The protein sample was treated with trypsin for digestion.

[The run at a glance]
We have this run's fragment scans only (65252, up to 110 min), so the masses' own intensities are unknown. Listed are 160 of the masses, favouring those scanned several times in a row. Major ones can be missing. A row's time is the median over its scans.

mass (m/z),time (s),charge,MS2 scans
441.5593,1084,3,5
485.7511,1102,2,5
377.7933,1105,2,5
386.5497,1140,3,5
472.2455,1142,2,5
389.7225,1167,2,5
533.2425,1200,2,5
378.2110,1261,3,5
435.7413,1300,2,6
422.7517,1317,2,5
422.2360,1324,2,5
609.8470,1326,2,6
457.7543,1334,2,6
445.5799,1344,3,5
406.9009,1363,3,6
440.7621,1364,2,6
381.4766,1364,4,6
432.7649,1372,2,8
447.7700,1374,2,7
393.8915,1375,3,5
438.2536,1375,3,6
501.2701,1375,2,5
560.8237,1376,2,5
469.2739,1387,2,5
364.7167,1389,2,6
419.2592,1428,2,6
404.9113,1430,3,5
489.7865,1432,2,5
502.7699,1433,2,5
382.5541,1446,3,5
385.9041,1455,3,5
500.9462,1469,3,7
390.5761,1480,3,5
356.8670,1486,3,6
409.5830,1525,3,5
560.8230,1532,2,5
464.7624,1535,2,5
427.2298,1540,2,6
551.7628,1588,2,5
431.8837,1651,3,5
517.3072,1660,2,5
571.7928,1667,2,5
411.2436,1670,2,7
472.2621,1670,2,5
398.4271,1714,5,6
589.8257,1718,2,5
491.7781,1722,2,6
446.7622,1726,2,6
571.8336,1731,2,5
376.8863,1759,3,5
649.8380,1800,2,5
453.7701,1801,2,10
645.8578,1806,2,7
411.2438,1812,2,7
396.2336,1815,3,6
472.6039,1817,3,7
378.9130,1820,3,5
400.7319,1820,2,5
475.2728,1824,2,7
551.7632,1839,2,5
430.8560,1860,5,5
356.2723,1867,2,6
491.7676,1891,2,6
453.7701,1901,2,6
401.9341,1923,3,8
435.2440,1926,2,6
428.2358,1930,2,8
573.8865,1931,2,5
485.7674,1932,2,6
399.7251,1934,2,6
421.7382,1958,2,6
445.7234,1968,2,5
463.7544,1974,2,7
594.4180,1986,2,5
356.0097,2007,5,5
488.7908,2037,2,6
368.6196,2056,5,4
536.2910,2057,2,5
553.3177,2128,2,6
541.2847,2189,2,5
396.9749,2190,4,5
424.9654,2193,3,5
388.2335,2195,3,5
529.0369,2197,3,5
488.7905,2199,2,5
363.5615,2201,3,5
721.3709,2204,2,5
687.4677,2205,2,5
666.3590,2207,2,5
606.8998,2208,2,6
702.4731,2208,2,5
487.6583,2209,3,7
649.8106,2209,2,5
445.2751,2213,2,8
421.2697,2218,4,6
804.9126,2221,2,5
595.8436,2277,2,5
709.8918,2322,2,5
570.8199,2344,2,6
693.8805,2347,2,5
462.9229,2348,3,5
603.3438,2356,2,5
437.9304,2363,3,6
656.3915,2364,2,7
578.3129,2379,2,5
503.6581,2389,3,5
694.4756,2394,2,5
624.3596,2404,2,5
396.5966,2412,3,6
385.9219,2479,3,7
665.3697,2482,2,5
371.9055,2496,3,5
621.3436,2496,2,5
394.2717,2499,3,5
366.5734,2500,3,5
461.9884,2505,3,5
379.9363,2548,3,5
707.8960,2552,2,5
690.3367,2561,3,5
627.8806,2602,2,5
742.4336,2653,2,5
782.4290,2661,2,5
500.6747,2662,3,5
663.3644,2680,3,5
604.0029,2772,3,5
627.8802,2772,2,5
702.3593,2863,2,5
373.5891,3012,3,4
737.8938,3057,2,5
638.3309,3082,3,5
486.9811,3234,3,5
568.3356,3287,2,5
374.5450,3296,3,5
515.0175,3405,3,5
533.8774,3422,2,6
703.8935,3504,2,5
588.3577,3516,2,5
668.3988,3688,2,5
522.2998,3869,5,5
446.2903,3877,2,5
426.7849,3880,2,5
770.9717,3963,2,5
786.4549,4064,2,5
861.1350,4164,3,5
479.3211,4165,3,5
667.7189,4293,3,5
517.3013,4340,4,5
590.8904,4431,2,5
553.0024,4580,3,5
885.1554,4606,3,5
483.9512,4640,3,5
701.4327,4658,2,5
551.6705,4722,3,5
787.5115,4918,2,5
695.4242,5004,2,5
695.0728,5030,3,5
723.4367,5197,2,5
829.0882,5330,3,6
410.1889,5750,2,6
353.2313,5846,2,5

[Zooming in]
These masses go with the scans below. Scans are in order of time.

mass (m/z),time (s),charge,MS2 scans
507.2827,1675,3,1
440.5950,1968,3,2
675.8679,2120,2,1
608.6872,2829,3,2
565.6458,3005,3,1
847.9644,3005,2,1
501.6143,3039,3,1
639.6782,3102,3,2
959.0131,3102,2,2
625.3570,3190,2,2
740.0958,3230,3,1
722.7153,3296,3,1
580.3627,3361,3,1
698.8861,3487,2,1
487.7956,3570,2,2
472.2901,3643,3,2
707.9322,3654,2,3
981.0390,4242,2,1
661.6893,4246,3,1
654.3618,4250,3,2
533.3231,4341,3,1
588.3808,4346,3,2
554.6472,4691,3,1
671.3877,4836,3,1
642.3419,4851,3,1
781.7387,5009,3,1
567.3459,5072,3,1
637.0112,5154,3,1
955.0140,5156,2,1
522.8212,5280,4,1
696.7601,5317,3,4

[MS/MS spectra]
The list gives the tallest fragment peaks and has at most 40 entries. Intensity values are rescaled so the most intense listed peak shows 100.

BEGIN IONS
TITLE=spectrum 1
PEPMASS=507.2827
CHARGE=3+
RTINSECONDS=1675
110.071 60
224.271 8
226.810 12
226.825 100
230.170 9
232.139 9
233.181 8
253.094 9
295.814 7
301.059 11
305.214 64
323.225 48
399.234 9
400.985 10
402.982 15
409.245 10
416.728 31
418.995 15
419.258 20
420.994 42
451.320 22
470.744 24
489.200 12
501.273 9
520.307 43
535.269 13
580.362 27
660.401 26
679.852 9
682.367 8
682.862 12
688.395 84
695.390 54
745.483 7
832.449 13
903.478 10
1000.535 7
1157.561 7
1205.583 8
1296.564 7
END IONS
Best hit: [+304.2071]-NTPAHDEK[+304.2071] (0.99)
Peak assignments:
* 688.40 = b4
* 305.21 = intact tag
* 110.07 = imm(H)
* 695.39 = y3
* 520.31 = b2
* 416.73 = y4++
* 580.36 = y2
* 660.40 = a4
* 470.74 = b6++
* 451.32 = y1
* 419.26 = b1
* 535.27 = b7++
* 832.45 = y4
* 903.48 = y5
* 253.09 = internal-HD
* 1000.54 = y6

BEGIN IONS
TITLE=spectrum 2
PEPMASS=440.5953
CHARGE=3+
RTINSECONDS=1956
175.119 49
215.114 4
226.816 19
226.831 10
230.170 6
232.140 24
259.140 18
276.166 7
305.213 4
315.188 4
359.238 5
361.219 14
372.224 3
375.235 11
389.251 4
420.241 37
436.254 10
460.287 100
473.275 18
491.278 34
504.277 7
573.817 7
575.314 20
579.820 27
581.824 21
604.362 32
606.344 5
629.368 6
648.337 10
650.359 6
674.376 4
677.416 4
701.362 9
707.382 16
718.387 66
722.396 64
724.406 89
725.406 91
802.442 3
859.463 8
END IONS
Best hit: [+304.2071]-RGQVAELSR (0.90)
Peak assignments:
* 175.12 = y1
* 575.31 = y5
* 473.28 = b6++
* 375.24 = y3
* 859.46 = y8
* 504.28 = y4
* 629.37 = b3-NH3
* 305.21 = intact tag
* 315.19 = b3-NH3++
* 674.38 = y6
* 802.44 = y7

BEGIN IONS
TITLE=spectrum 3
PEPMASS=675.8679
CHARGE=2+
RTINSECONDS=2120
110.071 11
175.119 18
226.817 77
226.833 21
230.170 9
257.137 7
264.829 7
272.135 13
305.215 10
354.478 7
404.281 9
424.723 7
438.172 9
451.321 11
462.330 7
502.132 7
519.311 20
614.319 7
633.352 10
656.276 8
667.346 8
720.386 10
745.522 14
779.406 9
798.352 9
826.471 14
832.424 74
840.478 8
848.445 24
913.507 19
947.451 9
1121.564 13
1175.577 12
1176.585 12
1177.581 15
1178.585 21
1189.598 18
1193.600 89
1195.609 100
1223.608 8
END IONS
Best hit: [+304.2071]-VDNSQITNR (0.99)
Peak assignments:
* 832.42 = y7
* 848.45 = b5
* 519.31 = b2
* 175.12 = y1
* 272.14 = y2-NH3
* 633.35 = b3
* 305.22 = intact tag
* 720.39 = b4
* 947.45 = y8
* 404.28 = b1
* 667.35 = prec-NH3++
* 614.32 = y5-NH3

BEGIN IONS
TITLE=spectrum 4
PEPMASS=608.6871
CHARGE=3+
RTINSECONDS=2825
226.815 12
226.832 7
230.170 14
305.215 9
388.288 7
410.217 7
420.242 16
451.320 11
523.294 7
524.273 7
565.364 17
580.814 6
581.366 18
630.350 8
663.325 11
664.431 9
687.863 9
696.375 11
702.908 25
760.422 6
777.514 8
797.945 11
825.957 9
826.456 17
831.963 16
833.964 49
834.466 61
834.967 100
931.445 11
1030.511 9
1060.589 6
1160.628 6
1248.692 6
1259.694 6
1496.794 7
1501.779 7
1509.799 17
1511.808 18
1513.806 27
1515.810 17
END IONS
Best hit: [+304.2071]-DQDREVLVNK[+304.2071] (0.99)
Peak assignments:
* 702.91 = y9++
* 581.37 = y7++
* 565.36 = y2
* 420.24 = b1
* 451.32 = y1
* 663.33 = b3
* 931.45 = b5-NH3
* 664.43 = y3
* 305.22 = intact tag
* 1030.51 = b6-NH3
* 777.51 = y4
* 630.35 = b8++
* 410.22 = b4++
* 524.27 = b6++
* 580.81 = b7++
* 1160.63 = b7
* 1259.69 = b8

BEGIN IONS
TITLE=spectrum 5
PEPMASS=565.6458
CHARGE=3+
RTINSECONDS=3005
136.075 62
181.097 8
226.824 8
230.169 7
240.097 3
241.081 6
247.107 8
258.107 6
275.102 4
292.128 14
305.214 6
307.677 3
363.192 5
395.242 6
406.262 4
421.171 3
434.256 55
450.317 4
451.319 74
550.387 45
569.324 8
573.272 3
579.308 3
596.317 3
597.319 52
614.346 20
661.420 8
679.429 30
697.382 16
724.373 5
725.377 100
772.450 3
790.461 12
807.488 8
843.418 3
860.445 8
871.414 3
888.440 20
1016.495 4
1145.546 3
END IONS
Best hit: [+304.2071]-EYQYQEVK[+304.2071] (0.99)
Peak assignments:
* 725.38 = b3
* 451.32 = y1
* 136.08 = imm(Y)
* 434.26 = b1
* 597.32 = b2
* 550.39 = y2
* 679.43 = y3
* 888.44 = b4
* 697.38 = a3
* 292.13 = internal-YQ
* 790.46 = y4-NH3
* 661.42 = y3-H2O
* 860.45 = a4
* 807.49 = y4
* 569.32 = a2
* 395.24 = y4-H2O++
* 305.21 = intact tag
* 258.11 = internal-QE
* 406.26 = a1
* 1016.50 = b5
* 1145.55 = b6
* 421.17 = internal-YQE
* 579.31 = b2-H2O
* 240.10 = internal-QE-H2O
* 871.41 = b4-NH3

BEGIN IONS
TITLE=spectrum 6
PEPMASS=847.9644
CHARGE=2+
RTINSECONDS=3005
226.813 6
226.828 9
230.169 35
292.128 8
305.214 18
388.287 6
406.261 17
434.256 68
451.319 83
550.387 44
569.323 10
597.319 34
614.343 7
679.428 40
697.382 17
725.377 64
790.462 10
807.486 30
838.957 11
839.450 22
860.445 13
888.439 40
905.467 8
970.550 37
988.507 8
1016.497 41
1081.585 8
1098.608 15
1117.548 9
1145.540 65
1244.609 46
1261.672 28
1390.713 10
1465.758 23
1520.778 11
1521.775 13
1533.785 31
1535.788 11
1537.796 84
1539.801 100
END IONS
The same neutral mass as scan 5, in a different charge state and at about the same time. Shared peaks include scan 5's b3, b4, b5, b6, y1, y2, y3 and y4.
Best hit: [+304.2071]-EYQYQEVK[+304.2071] (0.99)
Peak assignments:
* 451.32 = y1
* 434.26 = b1
* 1145.54 = b6
* 725.38 = b3
* 1244.61 = b7
* 550.39 = y2
* 1016.50 = b5
* 888.44 = b4
* 679.43 = y3
* 970.55 = y5
* 597.32 = b2
* 807.49 = y4
* 1261.67 = y7
* 839.45 = prec-NH3++
* 305.21 = intact tag
* 406.26 = a1
* 697.38 = a3
* 1098.61 = y6
* 860.45 = a4
* 838.96 = prec-H2O++
* 790.46 = y4-NH3
* 569.32 = a2
* 1117.55 = a6
* 292.13 = internal-YQ
* 988.51 = a5
* 1081.59 = y6-NH3

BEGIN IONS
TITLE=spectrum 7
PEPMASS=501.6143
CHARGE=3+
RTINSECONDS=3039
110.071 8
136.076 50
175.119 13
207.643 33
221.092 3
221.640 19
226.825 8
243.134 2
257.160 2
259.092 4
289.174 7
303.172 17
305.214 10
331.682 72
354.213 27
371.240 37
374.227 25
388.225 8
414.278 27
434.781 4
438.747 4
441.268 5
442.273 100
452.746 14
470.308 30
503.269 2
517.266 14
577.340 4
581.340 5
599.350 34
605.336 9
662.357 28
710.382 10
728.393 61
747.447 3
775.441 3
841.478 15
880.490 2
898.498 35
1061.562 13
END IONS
Best hit: [+304.2071]-HYGIEEVPVR (0.99)
Peak assignments:
* 442.27 = b1
* 331.68 = b3++
* 728.39 = y6
* 136.08 = imm(Y)
* 371.24 = y3
* 898.50 = y8
* 599.35 = y5
* 470.31 = y4
* 662.36 = b3
* 354.21 = y3-NH3
* 414.28 = a1
* 221.64 = b1++
* 303.17 = b2++
* 841.48 = y7
* 452.75 = b5++
* 517.27 = b6++
* 1061.56 = y9
* 175.12 = y1
* 305.21 = intact tag
* 710.38 = y6-H2O
* 605.34 = b2
* 388.23 = b4++
* 110.07 = imm(H)
* 581.34 = y5-H2O
* 259.09 = internal-EE
* 577.34 = a2
* 775.44 = b4
* 221.09 = internal-YG
* 747.45 = a4
* 257.16 = y2-NH3
* 243.13 = internal-IE
* 880.49 = y8-H2O

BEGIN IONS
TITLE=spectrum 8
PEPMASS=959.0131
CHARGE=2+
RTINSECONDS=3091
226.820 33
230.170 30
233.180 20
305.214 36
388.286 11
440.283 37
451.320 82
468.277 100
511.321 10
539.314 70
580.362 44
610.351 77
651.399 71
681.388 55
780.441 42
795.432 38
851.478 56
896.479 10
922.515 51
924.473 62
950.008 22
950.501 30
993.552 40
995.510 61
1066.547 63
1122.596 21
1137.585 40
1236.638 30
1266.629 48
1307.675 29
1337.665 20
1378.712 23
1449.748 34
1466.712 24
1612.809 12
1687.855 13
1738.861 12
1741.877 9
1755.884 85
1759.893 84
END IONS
Best hit: [+304.2071]-YAAANEAAAEAEK[+304.2071] (0.99)
Peak assignments:
* 468.28 = b1
* 451.32 = y1
* 610.35 = b3
* 651.40 = y3
* 539.31 = b2
* 1066.55 = b8
* 924.47 = b6
* 995.51 = b7
* 851.48 = y5
* 681.39 = b4
* 922.52 = y6
* 1266.63 = b10
* 580.36 = y2
* 780.44 = y4
* 993.55 = y7
* 1137.59 = b9
* 795.43 = b5
* 440.28 = a1
* 305.21 = intact tag
* 1449.75 = y12
* 1236.64 = y9
* 950.50 = prec-NH3++
* 1307.68 = y10
* 1466.71 = b12
* 1378.71 = y11
* 950.01 = prec-H2O++
* 1122.60 = y8
* 1337.67 = b11
* 511.32 = a2
* 896.48 = a6

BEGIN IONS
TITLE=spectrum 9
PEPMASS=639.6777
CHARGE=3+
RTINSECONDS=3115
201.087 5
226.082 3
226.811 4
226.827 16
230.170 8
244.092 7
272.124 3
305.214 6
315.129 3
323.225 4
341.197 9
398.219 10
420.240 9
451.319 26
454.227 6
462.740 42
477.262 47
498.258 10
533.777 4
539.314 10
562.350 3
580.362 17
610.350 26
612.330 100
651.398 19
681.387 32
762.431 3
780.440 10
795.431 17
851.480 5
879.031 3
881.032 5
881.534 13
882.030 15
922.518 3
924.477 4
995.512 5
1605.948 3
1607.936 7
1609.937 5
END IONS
The same neutral mass as scan 8, at another charge and at about the same time. Shared peaks include scan 8's b6, b7, y1, y2, y3, y4, y5 and y6.
Best hit: [+304.2071]-YAAANEAAAEAEK[+304.2071] (0.99)
Peak assignments:
* 681.39 = b4
* 451.32 = y1
* 610.35 = b3
* 651.40 = y3
* 580.36 = y2
* 795.43 = b5
* 539.31 = b2
* 780.44 = y4
* 305.21 = intact tag
* 851.48 = y5
* 995.51 = b7
* 924.48 = b6
* 922.52 = y6
* 315.13 = internal-ANE
* 272.12 = internal-EAA
* 762.43 = y4-H2O
* 562.35 = y2-H2O

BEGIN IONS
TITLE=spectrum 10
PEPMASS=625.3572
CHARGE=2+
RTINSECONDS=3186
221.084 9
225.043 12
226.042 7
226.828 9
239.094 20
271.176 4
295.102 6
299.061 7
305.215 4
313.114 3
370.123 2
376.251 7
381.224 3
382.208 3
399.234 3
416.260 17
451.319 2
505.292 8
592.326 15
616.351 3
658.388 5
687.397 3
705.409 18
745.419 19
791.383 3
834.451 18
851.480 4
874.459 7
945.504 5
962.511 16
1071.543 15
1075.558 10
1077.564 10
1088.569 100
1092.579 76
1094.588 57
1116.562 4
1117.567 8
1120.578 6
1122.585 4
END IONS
Best hit: [+304.2071]-AESLEQLR (0.99)
Peak assignments:
* 745.42 = y6
* 834.45 = b5
* 705.41 = b4
* 416.26 = y3
* 962.51 = b6
* 592.33 = b3
* 505.29 = b2
* 874.46 = y7
* 376.25 = b1
* 658.39 = y5
* 271.18 = y2-NH3
* 305.22 = intact tag
* 616.35 = prec-H2O++
* 687.40 = b4-H2O
* 399.23 = y3-NH3

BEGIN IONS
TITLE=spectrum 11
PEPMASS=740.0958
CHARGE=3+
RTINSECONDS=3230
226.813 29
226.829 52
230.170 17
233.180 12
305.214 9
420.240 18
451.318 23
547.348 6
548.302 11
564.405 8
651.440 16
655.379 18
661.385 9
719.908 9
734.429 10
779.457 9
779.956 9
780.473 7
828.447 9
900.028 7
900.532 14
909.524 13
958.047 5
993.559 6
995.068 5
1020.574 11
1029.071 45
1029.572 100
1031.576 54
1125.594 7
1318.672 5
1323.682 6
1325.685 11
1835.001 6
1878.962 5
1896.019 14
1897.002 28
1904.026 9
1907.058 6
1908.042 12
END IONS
Best hit: [+304.2071]-DQIK[+304.2071]TDEESLK[+304.2071] (0.99)
Peak assignments:
* 451.32 = y1
* 420.24 = b1
* 655.38 = b6++
* 651.44 = y3
* 900.53 = y10++ M+1
* 909.52 = y5
* 548.30 = b2
* 734.43 = prec-NH3+++
* 661.39 = b3
* 779.96 = y8++ M+1
* 305.21 = intact tag
* 719.91 = b7++
* 779.46 = y8++
* 564.41 = y2
* 780.47 = y4
* 900.03 = y10++
* 1125.59 = y7
* 547.35 = b4++

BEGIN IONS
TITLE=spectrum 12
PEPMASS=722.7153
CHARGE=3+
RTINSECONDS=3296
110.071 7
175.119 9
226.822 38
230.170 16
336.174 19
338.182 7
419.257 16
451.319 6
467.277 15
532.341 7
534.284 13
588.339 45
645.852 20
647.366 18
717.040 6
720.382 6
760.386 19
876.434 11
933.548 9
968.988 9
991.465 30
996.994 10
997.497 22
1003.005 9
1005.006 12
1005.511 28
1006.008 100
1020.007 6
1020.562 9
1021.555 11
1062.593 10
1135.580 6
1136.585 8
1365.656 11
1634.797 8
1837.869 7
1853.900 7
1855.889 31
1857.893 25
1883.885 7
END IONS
Best hit: [+304.2071]-NLDNDDIEYK[+304.2071]YR (0.99)
Peak assignments:
* 588.34 = y6++
* 991.47 = b6
* 645.85 = y7++
* 760.39 = y9++
* 647.37 = b3
* 419.26 = b1
* 467.28 = y4++
* 876.43 = b5
* 1062.59 = y5
* 175.12 = y1
* 933.55 = y4
* 1634.80 = y10
* 532.34 = b2
* 338.18 = y2
* 717.04 = prec-NH3+++

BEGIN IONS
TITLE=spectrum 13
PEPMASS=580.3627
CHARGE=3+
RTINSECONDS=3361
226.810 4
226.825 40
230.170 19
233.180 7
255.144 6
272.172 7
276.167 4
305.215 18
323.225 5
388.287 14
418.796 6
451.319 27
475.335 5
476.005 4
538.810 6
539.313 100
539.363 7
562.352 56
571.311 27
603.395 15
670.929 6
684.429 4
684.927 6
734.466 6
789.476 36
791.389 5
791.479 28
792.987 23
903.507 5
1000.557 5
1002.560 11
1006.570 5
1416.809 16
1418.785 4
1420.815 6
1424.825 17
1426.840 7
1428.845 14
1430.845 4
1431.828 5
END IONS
Best hit: [+304.2071]-K[+304.2071]VIQQYVPR (0.90)
Peak assignments:
* 305.22 = intact tag
* 603.40 = b5++
* 1002.56 = y8
* 539.36 = b4++
* 272.17 = y2
* 684.93 = b6++
* 418.80 = b2++
* 734.47 = b7++
* 255.14 = y2-NH3
* 475.34 = b3++
* 903.51 = y7

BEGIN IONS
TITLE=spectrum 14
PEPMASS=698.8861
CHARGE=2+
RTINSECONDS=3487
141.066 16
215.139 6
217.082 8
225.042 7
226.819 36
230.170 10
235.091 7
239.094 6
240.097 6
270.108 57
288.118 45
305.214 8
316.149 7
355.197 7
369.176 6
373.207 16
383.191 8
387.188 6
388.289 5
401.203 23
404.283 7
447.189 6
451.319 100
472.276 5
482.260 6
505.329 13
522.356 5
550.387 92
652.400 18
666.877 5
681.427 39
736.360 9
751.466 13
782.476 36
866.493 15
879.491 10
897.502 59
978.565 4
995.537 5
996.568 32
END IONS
Best hit: GTEIVDTMVK[+304.2071] (0.99)
Peak assignments:
* 451.32 = y1
* 550.39 = y2
* 897.50 = y5
* 270.11 = b3-H2O
* 288.12 = b3
* 681.43 = y3
* 782.48 = y4
* 996.57 = y6
* 401.20 = b4
* 141.07 = b2-H2O
* 373.21 = a4
* 879.49 = y5-H2O
* 383.19 = b4-H2O
* 217.08 = internal-DT
* 305.21 = intact tag
* 316.15 = internal-VDT
* 447.19 = internal-VDTM
* 482.26 = b5-H2O
* 978.57 = y6-H2O

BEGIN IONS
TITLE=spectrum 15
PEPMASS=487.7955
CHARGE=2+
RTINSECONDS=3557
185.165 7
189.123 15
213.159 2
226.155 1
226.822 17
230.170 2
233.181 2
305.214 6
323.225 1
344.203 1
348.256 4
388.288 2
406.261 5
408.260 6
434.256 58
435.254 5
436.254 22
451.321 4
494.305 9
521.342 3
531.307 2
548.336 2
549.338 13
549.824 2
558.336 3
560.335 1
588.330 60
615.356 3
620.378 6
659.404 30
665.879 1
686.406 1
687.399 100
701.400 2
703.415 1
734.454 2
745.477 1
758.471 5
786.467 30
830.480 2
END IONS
Best hit: [+304.2071]-EPGVVIG (0.85)
Peak assignments:
* 687.40 = b4
* 588.33 = b3
* 434.26 = b1
* 659.40 = a4
* 786.47 = b5
* 189.12 = y2
* 185.17 = internal-VI-CO
* 305.21 = intact tag
* 406.26 = a1
* 758.47 = a5
* 213.16 = internal-VI
* 531.31 = b2
* 560.34 = a3

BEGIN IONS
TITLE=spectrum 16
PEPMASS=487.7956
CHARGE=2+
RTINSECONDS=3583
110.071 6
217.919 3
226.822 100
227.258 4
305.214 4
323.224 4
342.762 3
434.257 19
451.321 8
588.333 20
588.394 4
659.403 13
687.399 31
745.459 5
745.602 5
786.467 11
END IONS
Same precursor as scan 15 and at about the same time. Shared peaks include that scan's b1, b3, b4 and b5.
Best hit: [+304.2071]-EPGVVIG (0.90)
Peak assignments:
* 687.40 = b4
* 588.33 = b3
* 434.26 = b1
* 659.40 = a4
* 786.47 = b5
* 305.21 = intact tag

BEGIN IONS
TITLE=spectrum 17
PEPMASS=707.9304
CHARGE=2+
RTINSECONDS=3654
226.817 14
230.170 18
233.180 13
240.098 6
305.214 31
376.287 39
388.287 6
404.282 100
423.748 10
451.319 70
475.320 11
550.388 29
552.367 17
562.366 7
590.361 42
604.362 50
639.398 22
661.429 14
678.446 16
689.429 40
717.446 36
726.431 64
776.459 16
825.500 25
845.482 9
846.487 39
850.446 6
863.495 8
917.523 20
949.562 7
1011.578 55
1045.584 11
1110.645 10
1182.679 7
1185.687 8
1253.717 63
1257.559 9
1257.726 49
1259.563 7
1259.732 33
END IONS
Best hit: [+304.2071]-VWVSSTK[+304.2071] (0.99)
Peak assignments:
* 404.28 = b1
* 451.32 = y1
* 726.43 = y4
* 1011.58 = y6
* 590.36 = b2
* 689.43 = b3
* 376.29 = a1
* 305.21 = intact tag
* 825.50 = y5
* 639.40 = y3
* 552.37 = y2
* 776.46 = b4
* 661.43 = a3
* 845.48 = b5-H2O
* 863.50 = b5
* 562.37 = a2
Probable co-eluting peptide: [+304.2071]-VAEIEAQQGDVQVK[+304.2071] [z=3] - b2 475.32, y2 550.39, b3 604.36, y3 678.45, b4 717.45, b5 846.49, b6 917.52, y6 949.56, b7 1045.58

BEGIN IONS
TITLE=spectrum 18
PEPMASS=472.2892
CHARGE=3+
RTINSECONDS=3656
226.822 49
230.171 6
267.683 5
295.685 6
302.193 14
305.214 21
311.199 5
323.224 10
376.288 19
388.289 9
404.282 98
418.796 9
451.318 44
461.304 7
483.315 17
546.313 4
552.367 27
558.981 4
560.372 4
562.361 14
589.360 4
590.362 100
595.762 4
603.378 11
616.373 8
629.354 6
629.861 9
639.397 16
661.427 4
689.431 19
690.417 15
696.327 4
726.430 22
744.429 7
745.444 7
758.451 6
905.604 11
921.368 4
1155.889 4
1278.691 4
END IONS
Same neutral mass as scan 17, at another charge and at about the same time. Recurring here: that scan's b1, b2, b3, y1, y2, y3 and y4.
Best hit: [+304.2071]-VWVSSTK[+304.2071] (0.99)
Peak assignments:
* 590.36 = b2
* 404.28 = b1
* 451.32 = y1
* 552.37 = y2
* 726.43 = y4
* 305.21 = intact tag
* 376.29 = a1
* 689.43 = b3
* 639.40 = y3
* 562.36 = a2
* 758.45 = b4-H2O
* 267.68 = y2-H2O++
* 311.20 = y3-H2O++
* 661.43 = a3

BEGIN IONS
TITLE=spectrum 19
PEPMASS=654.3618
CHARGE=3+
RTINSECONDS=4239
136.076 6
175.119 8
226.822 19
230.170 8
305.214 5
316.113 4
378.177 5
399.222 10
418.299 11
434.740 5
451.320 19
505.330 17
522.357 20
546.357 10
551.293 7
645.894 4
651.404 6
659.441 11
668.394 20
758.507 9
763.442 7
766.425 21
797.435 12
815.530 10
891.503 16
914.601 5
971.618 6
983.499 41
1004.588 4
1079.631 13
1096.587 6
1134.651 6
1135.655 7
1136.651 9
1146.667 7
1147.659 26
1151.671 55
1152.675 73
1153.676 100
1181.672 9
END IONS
Best hit: [+304.2071]-SLYEADLVDEAK[+304.2071] (0.99)
Peak assignments:
* 983.50 = b6
* 766.43 = y4
* 522.36 = y2
* 668.39 = b3
* 451.32 = y1
* 505.33 = b2
* 797.44 = b4
* 399.22 = internal-ADLV
* 651.40 = y3
* 136.08 = imm(Y)
* 1096.59 = b7
* 305.21 = intact tag
* 316.11 = internal-EAD
Probable co-eluting peptide: [+304.2071]-LQLVGVGYR [z=2] - y1 175.12, b2 546.36, y5 551.29, b3 659.44, b4 758.51, y7 763.44, b5 815.53, y8 891.50, b6 914.60, b7 971.62

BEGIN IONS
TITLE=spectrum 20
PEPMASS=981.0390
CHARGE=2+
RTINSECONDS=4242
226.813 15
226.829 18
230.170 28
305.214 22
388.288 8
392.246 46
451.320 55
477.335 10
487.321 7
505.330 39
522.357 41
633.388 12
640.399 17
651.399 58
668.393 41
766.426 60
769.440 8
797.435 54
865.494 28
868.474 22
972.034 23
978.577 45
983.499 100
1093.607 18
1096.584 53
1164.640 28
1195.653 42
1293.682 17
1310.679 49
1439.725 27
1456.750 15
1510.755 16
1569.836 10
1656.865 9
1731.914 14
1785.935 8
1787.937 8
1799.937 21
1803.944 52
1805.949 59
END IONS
The same neutral mass as scan 19, in a different charge state and at about the same time. The peaks in common include scan 19's b3, b4, b6, b7, y1, y2, y3 and y4.
Best hit: [+304.2071]-SLYEADLVDEAK[+304.2071] (0.99)
Peak assignments:
* 983.50 = b6
* 766.43 = y4
* 651.40 = y3
* 451.32 = y1
* 797.44 = b4
* 1096.58 = b7
* 1310.68 = b9
* 392.25 = b1
* 978.58 = y6
* 1195.65 = b8
* 522.36 = y2
* 668.39 = b3
* 505.33 = b2
* 1164.64 = y8
* 865.49 = y5
* 1439.73 = b10
* 972.03 = prec-H2O++
* 868.47 = b5
* 305.21 = intact tag
* 1093.61 = y7
* 640.40 = a3
* 1293.68 = y9
* 1510.76 = b11
* 1456.75 = y10
* 633.39 = y3-H2O
* 477.34 = a2
* 1569.84 = y11
* 769.44 = a4
* 487.32 = b2-H2O

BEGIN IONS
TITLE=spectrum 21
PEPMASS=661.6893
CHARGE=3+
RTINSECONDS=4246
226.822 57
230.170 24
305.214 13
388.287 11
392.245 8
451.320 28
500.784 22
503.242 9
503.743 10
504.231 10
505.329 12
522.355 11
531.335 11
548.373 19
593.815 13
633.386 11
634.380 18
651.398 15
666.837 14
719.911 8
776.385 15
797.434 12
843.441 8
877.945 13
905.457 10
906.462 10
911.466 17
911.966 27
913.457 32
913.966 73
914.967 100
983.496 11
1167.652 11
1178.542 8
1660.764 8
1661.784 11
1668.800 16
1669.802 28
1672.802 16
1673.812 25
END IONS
Best hit: no confident match

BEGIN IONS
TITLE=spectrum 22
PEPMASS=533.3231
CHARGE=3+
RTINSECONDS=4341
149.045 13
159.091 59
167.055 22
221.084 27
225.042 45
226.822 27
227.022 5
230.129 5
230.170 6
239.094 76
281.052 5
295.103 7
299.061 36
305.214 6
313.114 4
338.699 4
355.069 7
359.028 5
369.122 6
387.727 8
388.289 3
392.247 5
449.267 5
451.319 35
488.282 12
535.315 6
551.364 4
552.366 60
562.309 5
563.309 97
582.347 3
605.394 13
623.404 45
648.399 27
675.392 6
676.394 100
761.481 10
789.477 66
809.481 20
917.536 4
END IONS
Best hit: [+304.2071]-SGNLLWATK[+304.2071] (0.99)
Peak assignments:
* 676.39 = b4
* 563.31 = b3
* 789.48 = b5
* 552.37 = y2
* 159.09 = imm(W)
* 623.40 = y3
* 451.32 = y1
* 648.40 = a4
* 809.48 = y4
* 605.39 = y3-H2O
* 761.48 = a5
* 535.32 = a3
* 305.21 = intact tag
* 449.27 = b2
* 392.25 = b1

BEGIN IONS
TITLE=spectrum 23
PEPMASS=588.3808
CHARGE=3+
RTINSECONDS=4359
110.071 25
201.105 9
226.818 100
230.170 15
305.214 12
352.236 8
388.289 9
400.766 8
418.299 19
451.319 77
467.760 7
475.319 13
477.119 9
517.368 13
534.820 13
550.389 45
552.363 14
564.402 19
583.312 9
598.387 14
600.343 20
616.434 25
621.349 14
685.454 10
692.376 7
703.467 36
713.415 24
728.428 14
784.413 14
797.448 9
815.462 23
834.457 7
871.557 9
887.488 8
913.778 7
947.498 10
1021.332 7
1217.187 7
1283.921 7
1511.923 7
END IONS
Best hit: [+304.2071]-IVVSPAAGTIVK[+304.2071] (0.99)
Peak assignments:
* 451.32 = y1
* 550.39 = y2
* 703.47 = b4
* 616.43 = b3
* 418.30 = b1
* 517.37 = b2
* 305.21 = intact tag
* 685.45 = b4-H2O
* 871.56 = b6

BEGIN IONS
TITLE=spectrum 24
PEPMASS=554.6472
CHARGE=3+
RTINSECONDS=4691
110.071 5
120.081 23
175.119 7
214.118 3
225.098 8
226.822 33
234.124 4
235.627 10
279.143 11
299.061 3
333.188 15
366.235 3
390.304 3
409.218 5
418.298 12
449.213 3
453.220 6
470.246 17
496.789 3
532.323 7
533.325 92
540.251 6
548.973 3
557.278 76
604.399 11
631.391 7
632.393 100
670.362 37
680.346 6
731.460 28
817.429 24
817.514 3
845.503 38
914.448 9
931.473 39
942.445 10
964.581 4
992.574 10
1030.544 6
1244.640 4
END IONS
Best hit: [+304.2071]-LDVVNFISHGTR (0.99)
Peak assignments:
* 632.39 = b3
* 533.33 = b2
* 557.28 = y5
* 931.47 = y8
* 845.50 = b5
* 670.36 = y6
* 731.46 = b4
* 817.43 = y7
* 120.08 = imm(F)
* 470.25 = y4
* 333.19 = y3
* 418.30 = b1
* 604.40 = a3
* 279.14 = y5++
* 235.63 = y4++
* 992.57 = b6
* 914.45 = y8-NH3
* 225.10 = internal-SH
* 175.12 = y1
* 453.22 = y4-NH3
* 540.25 = y5-NH3
* 1030.54 = y9
* 110.07 = imm(H)
* 409.22 = y7++
* 964.58 = a6
* 1244.64 = y11
* 214.12 = internal-VN
* 817.51 = a5
* 390.30 = a1
* 548.97 = prec-NH3+++

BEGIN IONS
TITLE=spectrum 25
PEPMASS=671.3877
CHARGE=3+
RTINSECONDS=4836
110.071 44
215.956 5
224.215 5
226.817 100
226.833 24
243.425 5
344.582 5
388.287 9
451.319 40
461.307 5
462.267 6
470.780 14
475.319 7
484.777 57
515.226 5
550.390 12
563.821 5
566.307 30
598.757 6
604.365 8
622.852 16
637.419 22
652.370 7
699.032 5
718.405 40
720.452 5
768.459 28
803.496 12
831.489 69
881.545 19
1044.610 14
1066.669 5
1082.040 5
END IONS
Best hit: [+304.2071]-GLENLHYLMSVK[+304.2071] (0.99)
Peak assignments:
* 831.49 = b5
* 484.78 = b6++
* 110.07 = imm(H)
* 718.41 = b4
* 451.32 = y1
* 566.31 = b7++
* 768.46 = y4
* 637.42 = y3
* 881.55 = y5
* 622.85 = b8++
* 1044.61 = y6
* 803.50 = a5
* 550.39 = y2
* 604.37 = b3
* 475.32 = b2

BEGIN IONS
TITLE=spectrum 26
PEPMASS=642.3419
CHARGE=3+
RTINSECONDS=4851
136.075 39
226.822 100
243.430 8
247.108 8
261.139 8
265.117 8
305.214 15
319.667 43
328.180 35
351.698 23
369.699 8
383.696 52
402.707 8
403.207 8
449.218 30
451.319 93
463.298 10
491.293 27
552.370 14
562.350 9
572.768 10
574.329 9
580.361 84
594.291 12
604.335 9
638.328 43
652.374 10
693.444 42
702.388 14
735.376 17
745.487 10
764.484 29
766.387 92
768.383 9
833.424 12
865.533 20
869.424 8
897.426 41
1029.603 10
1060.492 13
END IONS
Best hit: [+304.2071]-WM[+15.9949]QMYTALEK[+304.2071] (0.99)
Peak assignments:
* 451.32 = y1
* 766.39 = b3
* 580.36 = y2
* 638.33 = b2
* 693.44 = y3
* 897.43 = b4
* 136.08 = imm(Y)
* 764.48 = y4
* 491.29 = b1
* 865.53 = y5
* 305.21 = intact tag
* 702.39 = b3-CH4SO
* 1060.49 = b5
* 833.42 = b4-CH4SO
* 463.30 = a1
* 574.33 = b2-CH4SO
* 562.35 = y2-H2O
* 265.12 = internal-YT
* 247.11 = internal-YT-H2O

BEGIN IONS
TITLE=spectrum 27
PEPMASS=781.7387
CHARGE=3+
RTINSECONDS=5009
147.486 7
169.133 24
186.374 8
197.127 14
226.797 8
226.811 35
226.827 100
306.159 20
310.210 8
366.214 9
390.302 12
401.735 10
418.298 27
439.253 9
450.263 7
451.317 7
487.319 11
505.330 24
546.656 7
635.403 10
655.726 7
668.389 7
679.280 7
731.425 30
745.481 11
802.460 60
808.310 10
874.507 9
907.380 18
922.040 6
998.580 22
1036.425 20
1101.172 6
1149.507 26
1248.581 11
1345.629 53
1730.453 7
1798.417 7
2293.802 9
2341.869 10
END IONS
Best hit: [+304.2071]-ISPEAPVPVLEVEEEDMR (0.99)
Peak assignments:
* 802.46 = b5
* 1345.63 = y11
* 731.43 = b4
* 418.30 = b1
* 1149.51 = y9
* 169.13 = internal-PV-CO
* 505.33 = b2
* 998.58 = b7
* 1036.43 = y8
* 306.16 = y2
* 907.38 = y7
* 197.13 = internal-PV
* 390.30 = a1
* 487.32 = b2-H2O
* 1248.58 = y10
* 808.31 = y6
* 439.25 = internal-PVLE
* 310.21 = internal-PVL

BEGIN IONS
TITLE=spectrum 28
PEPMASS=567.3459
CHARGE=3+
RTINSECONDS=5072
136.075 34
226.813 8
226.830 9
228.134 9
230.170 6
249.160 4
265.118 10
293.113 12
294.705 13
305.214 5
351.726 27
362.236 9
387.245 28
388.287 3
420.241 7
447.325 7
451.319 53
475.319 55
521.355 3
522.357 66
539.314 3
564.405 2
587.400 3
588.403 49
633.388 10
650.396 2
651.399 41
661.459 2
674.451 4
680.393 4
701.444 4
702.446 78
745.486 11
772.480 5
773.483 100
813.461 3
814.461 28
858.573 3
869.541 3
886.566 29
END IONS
Best hit: [+304.2071]-GILNALYEAK[+304.2071] (0.99)
Peak assignments:
* 773.48 = b5
* 702.45 = b4
* 522.36 = y2
* 475.32 = b2
* 451.32 = y1
* 588.40 = b3
* 651.40 = y3
* 136.08 = imm(Y)
* 886.57 = b6
* 814.46 = y4
* 293.11 = internal-YE
* 745.49 = a5
* 265.12 = internal-YE-CO
* 633.39 = y3-H2O
* 228.13 = internal-LN
* 362.24 = b1
* 447.33 = a2
* 305.21 = intact tag
* 674.45 = a4
* 858.57 = a6
* 869.54 = b6-NH3

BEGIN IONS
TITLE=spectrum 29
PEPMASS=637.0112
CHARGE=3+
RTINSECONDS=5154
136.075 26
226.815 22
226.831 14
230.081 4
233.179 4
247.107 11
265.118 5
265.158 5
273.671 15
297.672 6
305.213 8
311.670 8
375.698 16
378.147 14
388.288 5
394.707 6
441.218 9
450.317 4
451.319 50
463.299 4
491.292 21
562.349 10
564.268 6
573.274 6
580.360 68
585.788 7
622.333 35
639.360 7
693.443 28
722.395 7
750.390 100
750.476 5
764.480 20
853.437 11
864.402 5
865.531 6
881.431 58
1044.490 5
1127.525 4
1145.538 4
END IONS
Relative to scan 26, this peptide measures about 15.99 Da lighter. The peaks in common include scan 26's b1, y1, y2, y3, y4 and y5. Shifted by that mass: scan 26's b2 to 622.33, b3 to 750.39, b4 to 881.43, b5 to 1044.49.
Best hit: [+304.2071]-WMQMYTALEK[+304.2071] (0.99)
Peak assignments:
* 750.39 = b3
* 580.36 = y2
* 881.43 = b4
* 451.32 = y1
* 622.33 = b2
* 693.44 = y3
* 136.08 = imm(Y)
* 491.29 = b1
* 764.48 = y4
* 247.11 = internal-YT-H2O
* 853.44 = a4
* 562.35 = y2-H2O
* 305.21 = intact tag
* 722.40 = a3
* 865.53 = y5
* 265.12 = internal-YT
* 864.40 = b4-NH3
* 1044.49 = b5
* 463.30 = a1
* 1145.54 = b6
* 1127.53 = b6-H2O

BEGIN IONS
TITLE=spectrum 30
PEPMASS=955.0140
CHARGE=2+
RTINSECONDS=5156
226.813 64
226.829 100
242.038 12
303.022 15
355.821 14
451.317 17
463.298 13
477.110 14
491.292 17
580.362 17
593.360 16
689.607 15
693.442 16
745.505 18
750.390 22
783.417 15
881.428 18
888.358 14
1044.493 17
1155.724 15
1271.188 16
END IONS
The same neutral mass as scan 29, at another charge and at about the same time. Shared peaks include that scan's b1, b3, b4, b5, y1, y2 and y3.
Best hit: [+304.2071]-WMQMYTALEK[+304.2071] (0.99)
Peak assignments:
* 750.39 = b3
* 881.43 = b4
* 1044.49 = b5
* 580.36 = y2
* 491.29 = b1
* 451.32 = y1
* 693.44 = y3
* 463.30 = a1

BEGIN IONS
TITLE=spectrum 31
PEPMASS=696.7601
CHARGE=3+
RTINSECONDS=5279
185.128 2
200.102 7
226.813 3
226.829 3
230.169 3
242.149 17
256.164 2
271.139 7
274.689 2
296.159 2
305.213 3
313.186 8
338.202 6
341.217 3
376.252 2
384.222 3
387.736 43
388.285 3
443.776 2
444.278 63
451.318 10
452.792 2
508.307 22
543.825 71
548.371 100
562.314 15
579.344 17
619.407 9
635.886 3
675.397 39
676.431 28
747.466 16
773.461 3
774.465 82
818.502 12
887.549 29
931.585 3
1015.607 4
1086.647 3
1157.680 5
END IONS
Best hit: [+304.2071]-AADIVLQAAIAAGAPK[+304.2071] (0.99)
Peak assignments:
* 548.37 = y2
* 774.47 = b5
* 675.40 = b4
* 887.55 = b6
* 676.43 = y4
* 242.15 = internal-LQ
* 747.47 = y5
* 562.31 = b3
* 818.50 = y6
* 451.32 = y1
* 619.41 = y3
* 313.19 = internal-LQA
* 271.14 = internal-QAA
* 200.10 = internal-QA
* 1157.68 = b9
* 1015.61 = b7
* 384.22 = internal-LQAA
* 1086.65 = b8
* 931.59 = y7
* 305.21 = intact tag
* 341.22 = internal-VLQ
* 274.69 = y2++
* 256.16 = internal-AAI
* 185.13 = internal-AI
* 376.25 = b1

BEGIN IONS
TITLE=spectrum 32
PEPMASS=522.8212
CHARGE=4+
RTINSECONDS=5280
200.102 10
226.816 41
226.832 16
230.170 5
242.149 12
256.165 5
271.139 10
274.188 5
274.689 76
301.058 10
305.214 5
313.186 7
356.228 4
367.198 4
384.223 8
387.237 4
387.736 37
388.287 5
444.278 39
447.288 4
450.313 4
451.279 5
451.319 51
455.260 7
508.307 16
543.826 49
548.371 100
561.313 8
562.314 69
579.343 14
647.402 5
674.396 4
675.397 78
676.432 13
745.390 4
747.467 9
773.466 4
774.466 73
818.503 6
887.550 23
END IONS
The same neutral mass as scan 31, at another charge and at about the same time. Shared peaks include that scan's b5, b6, y1, y2, y2++, y4, y5 and y6.
Best hit: [+304.2071]-AADIVLQAAIAAGAPK[+304.2071] (0.99)
Peak assignments:
* 548.37 = y2
* 675.40 = b4
* 274.69 = y2++
* 774.47 = b5
* 562.31 = b3
* 451.32 = y1
* 887.55 = b6
* 676.43 = y4
* 242.15 = internal-LQ
* 271.14 = internal-QAA
* 200.10 = internal-QA
* 747.47 = y5
* 384.22 = internal-LQAA
* 313.19 = internal-LQA
* 818.50 = y6
* 305.21 = intact tag
* 647.40 = a4
* 256.17 = internal-AAI
* 447.29 = b2

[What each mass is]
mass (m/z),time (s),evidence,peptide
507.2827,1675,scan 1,[+304.2071]-NTPAHDEK[+304.2071]
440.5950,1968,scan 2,[+304.2071]-RGQVAELSR
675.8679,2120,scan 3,[+304.2071]-VDNSQITNR
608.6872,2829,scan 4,[+304.2071]-DQDREVLVNK[+304.2071]
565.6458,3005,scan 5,[+304.2071]-EYQYQEVK[+304.2071]
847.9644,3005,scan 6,[+304.2071]-EYQYQEVK[+304.2071]
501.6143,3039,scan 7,[+304.2071]-HYGIEEVPVR
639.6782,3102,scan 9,[+304.2071]-YAAANEAAAEAEK[+304.2071]
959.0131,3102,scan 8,[+304.2071]-YAAANEAAAEAEK[+304.2071]
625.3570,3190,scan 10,[+304.2071]-AESLEQLR
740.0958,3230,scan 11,[+304.2071]-DQIK[+304.2071]TDEESLK[+304.2071]
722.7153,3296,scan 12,[+304.2071]-NLDNDDIEYK[+304.2071]YR
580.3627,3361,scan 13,[+304.2071]-K[+304.2071]VIQQYVPR
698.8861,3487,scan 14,GTEIVDTMVK[+304.2071]
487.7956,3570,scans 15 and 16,[+304.2071]-EPGVVIG
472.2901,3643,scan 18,[+304.2071]-VWVSSTK[+304.2071]
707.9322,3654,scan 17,[+304.2071]-VWVSSTK[+304.2071]
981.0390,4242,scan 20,[+304.2071]-SLYEADLVDEAK[+304.2071]
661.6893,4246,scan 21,no label
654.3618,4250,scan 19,[+304.2071]-SLYEADLVDEAK[+304.2071]
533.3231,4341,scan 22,[+304.2071]-SGNLLWATK[+304.2071]
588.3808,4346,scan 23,[+304.2071]-IVVSPAAGTIVK[+304.2071]
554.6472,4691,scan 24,[+304.2071]-LDVVNFISHGTR
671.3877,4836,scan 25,[+304.2071]-GLENLHYLMSVK[+304.2071]
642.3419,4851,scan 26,[+304.2071]-WM[+15.9949]QMYTALEK[+304.2071]
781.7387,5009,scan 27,[+304.2071]-ISPEAPVPVLEVEEEDMR
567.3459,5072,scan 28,[+304.2071]-GILNALYEAK[+304.2071]
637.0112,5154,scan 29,[+304.2071]-WMQMYTALEK[+304.2071]
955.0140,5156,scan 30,[+304.2071]-WMQMYTALEK[+304.2071]
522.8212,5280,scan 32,[+304.2071]-AADIVLQAAIAAGAPK[+304.2071]
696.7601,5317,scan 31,[+304.2071]-AADIVLQAAIAAGAPK[+304.2071]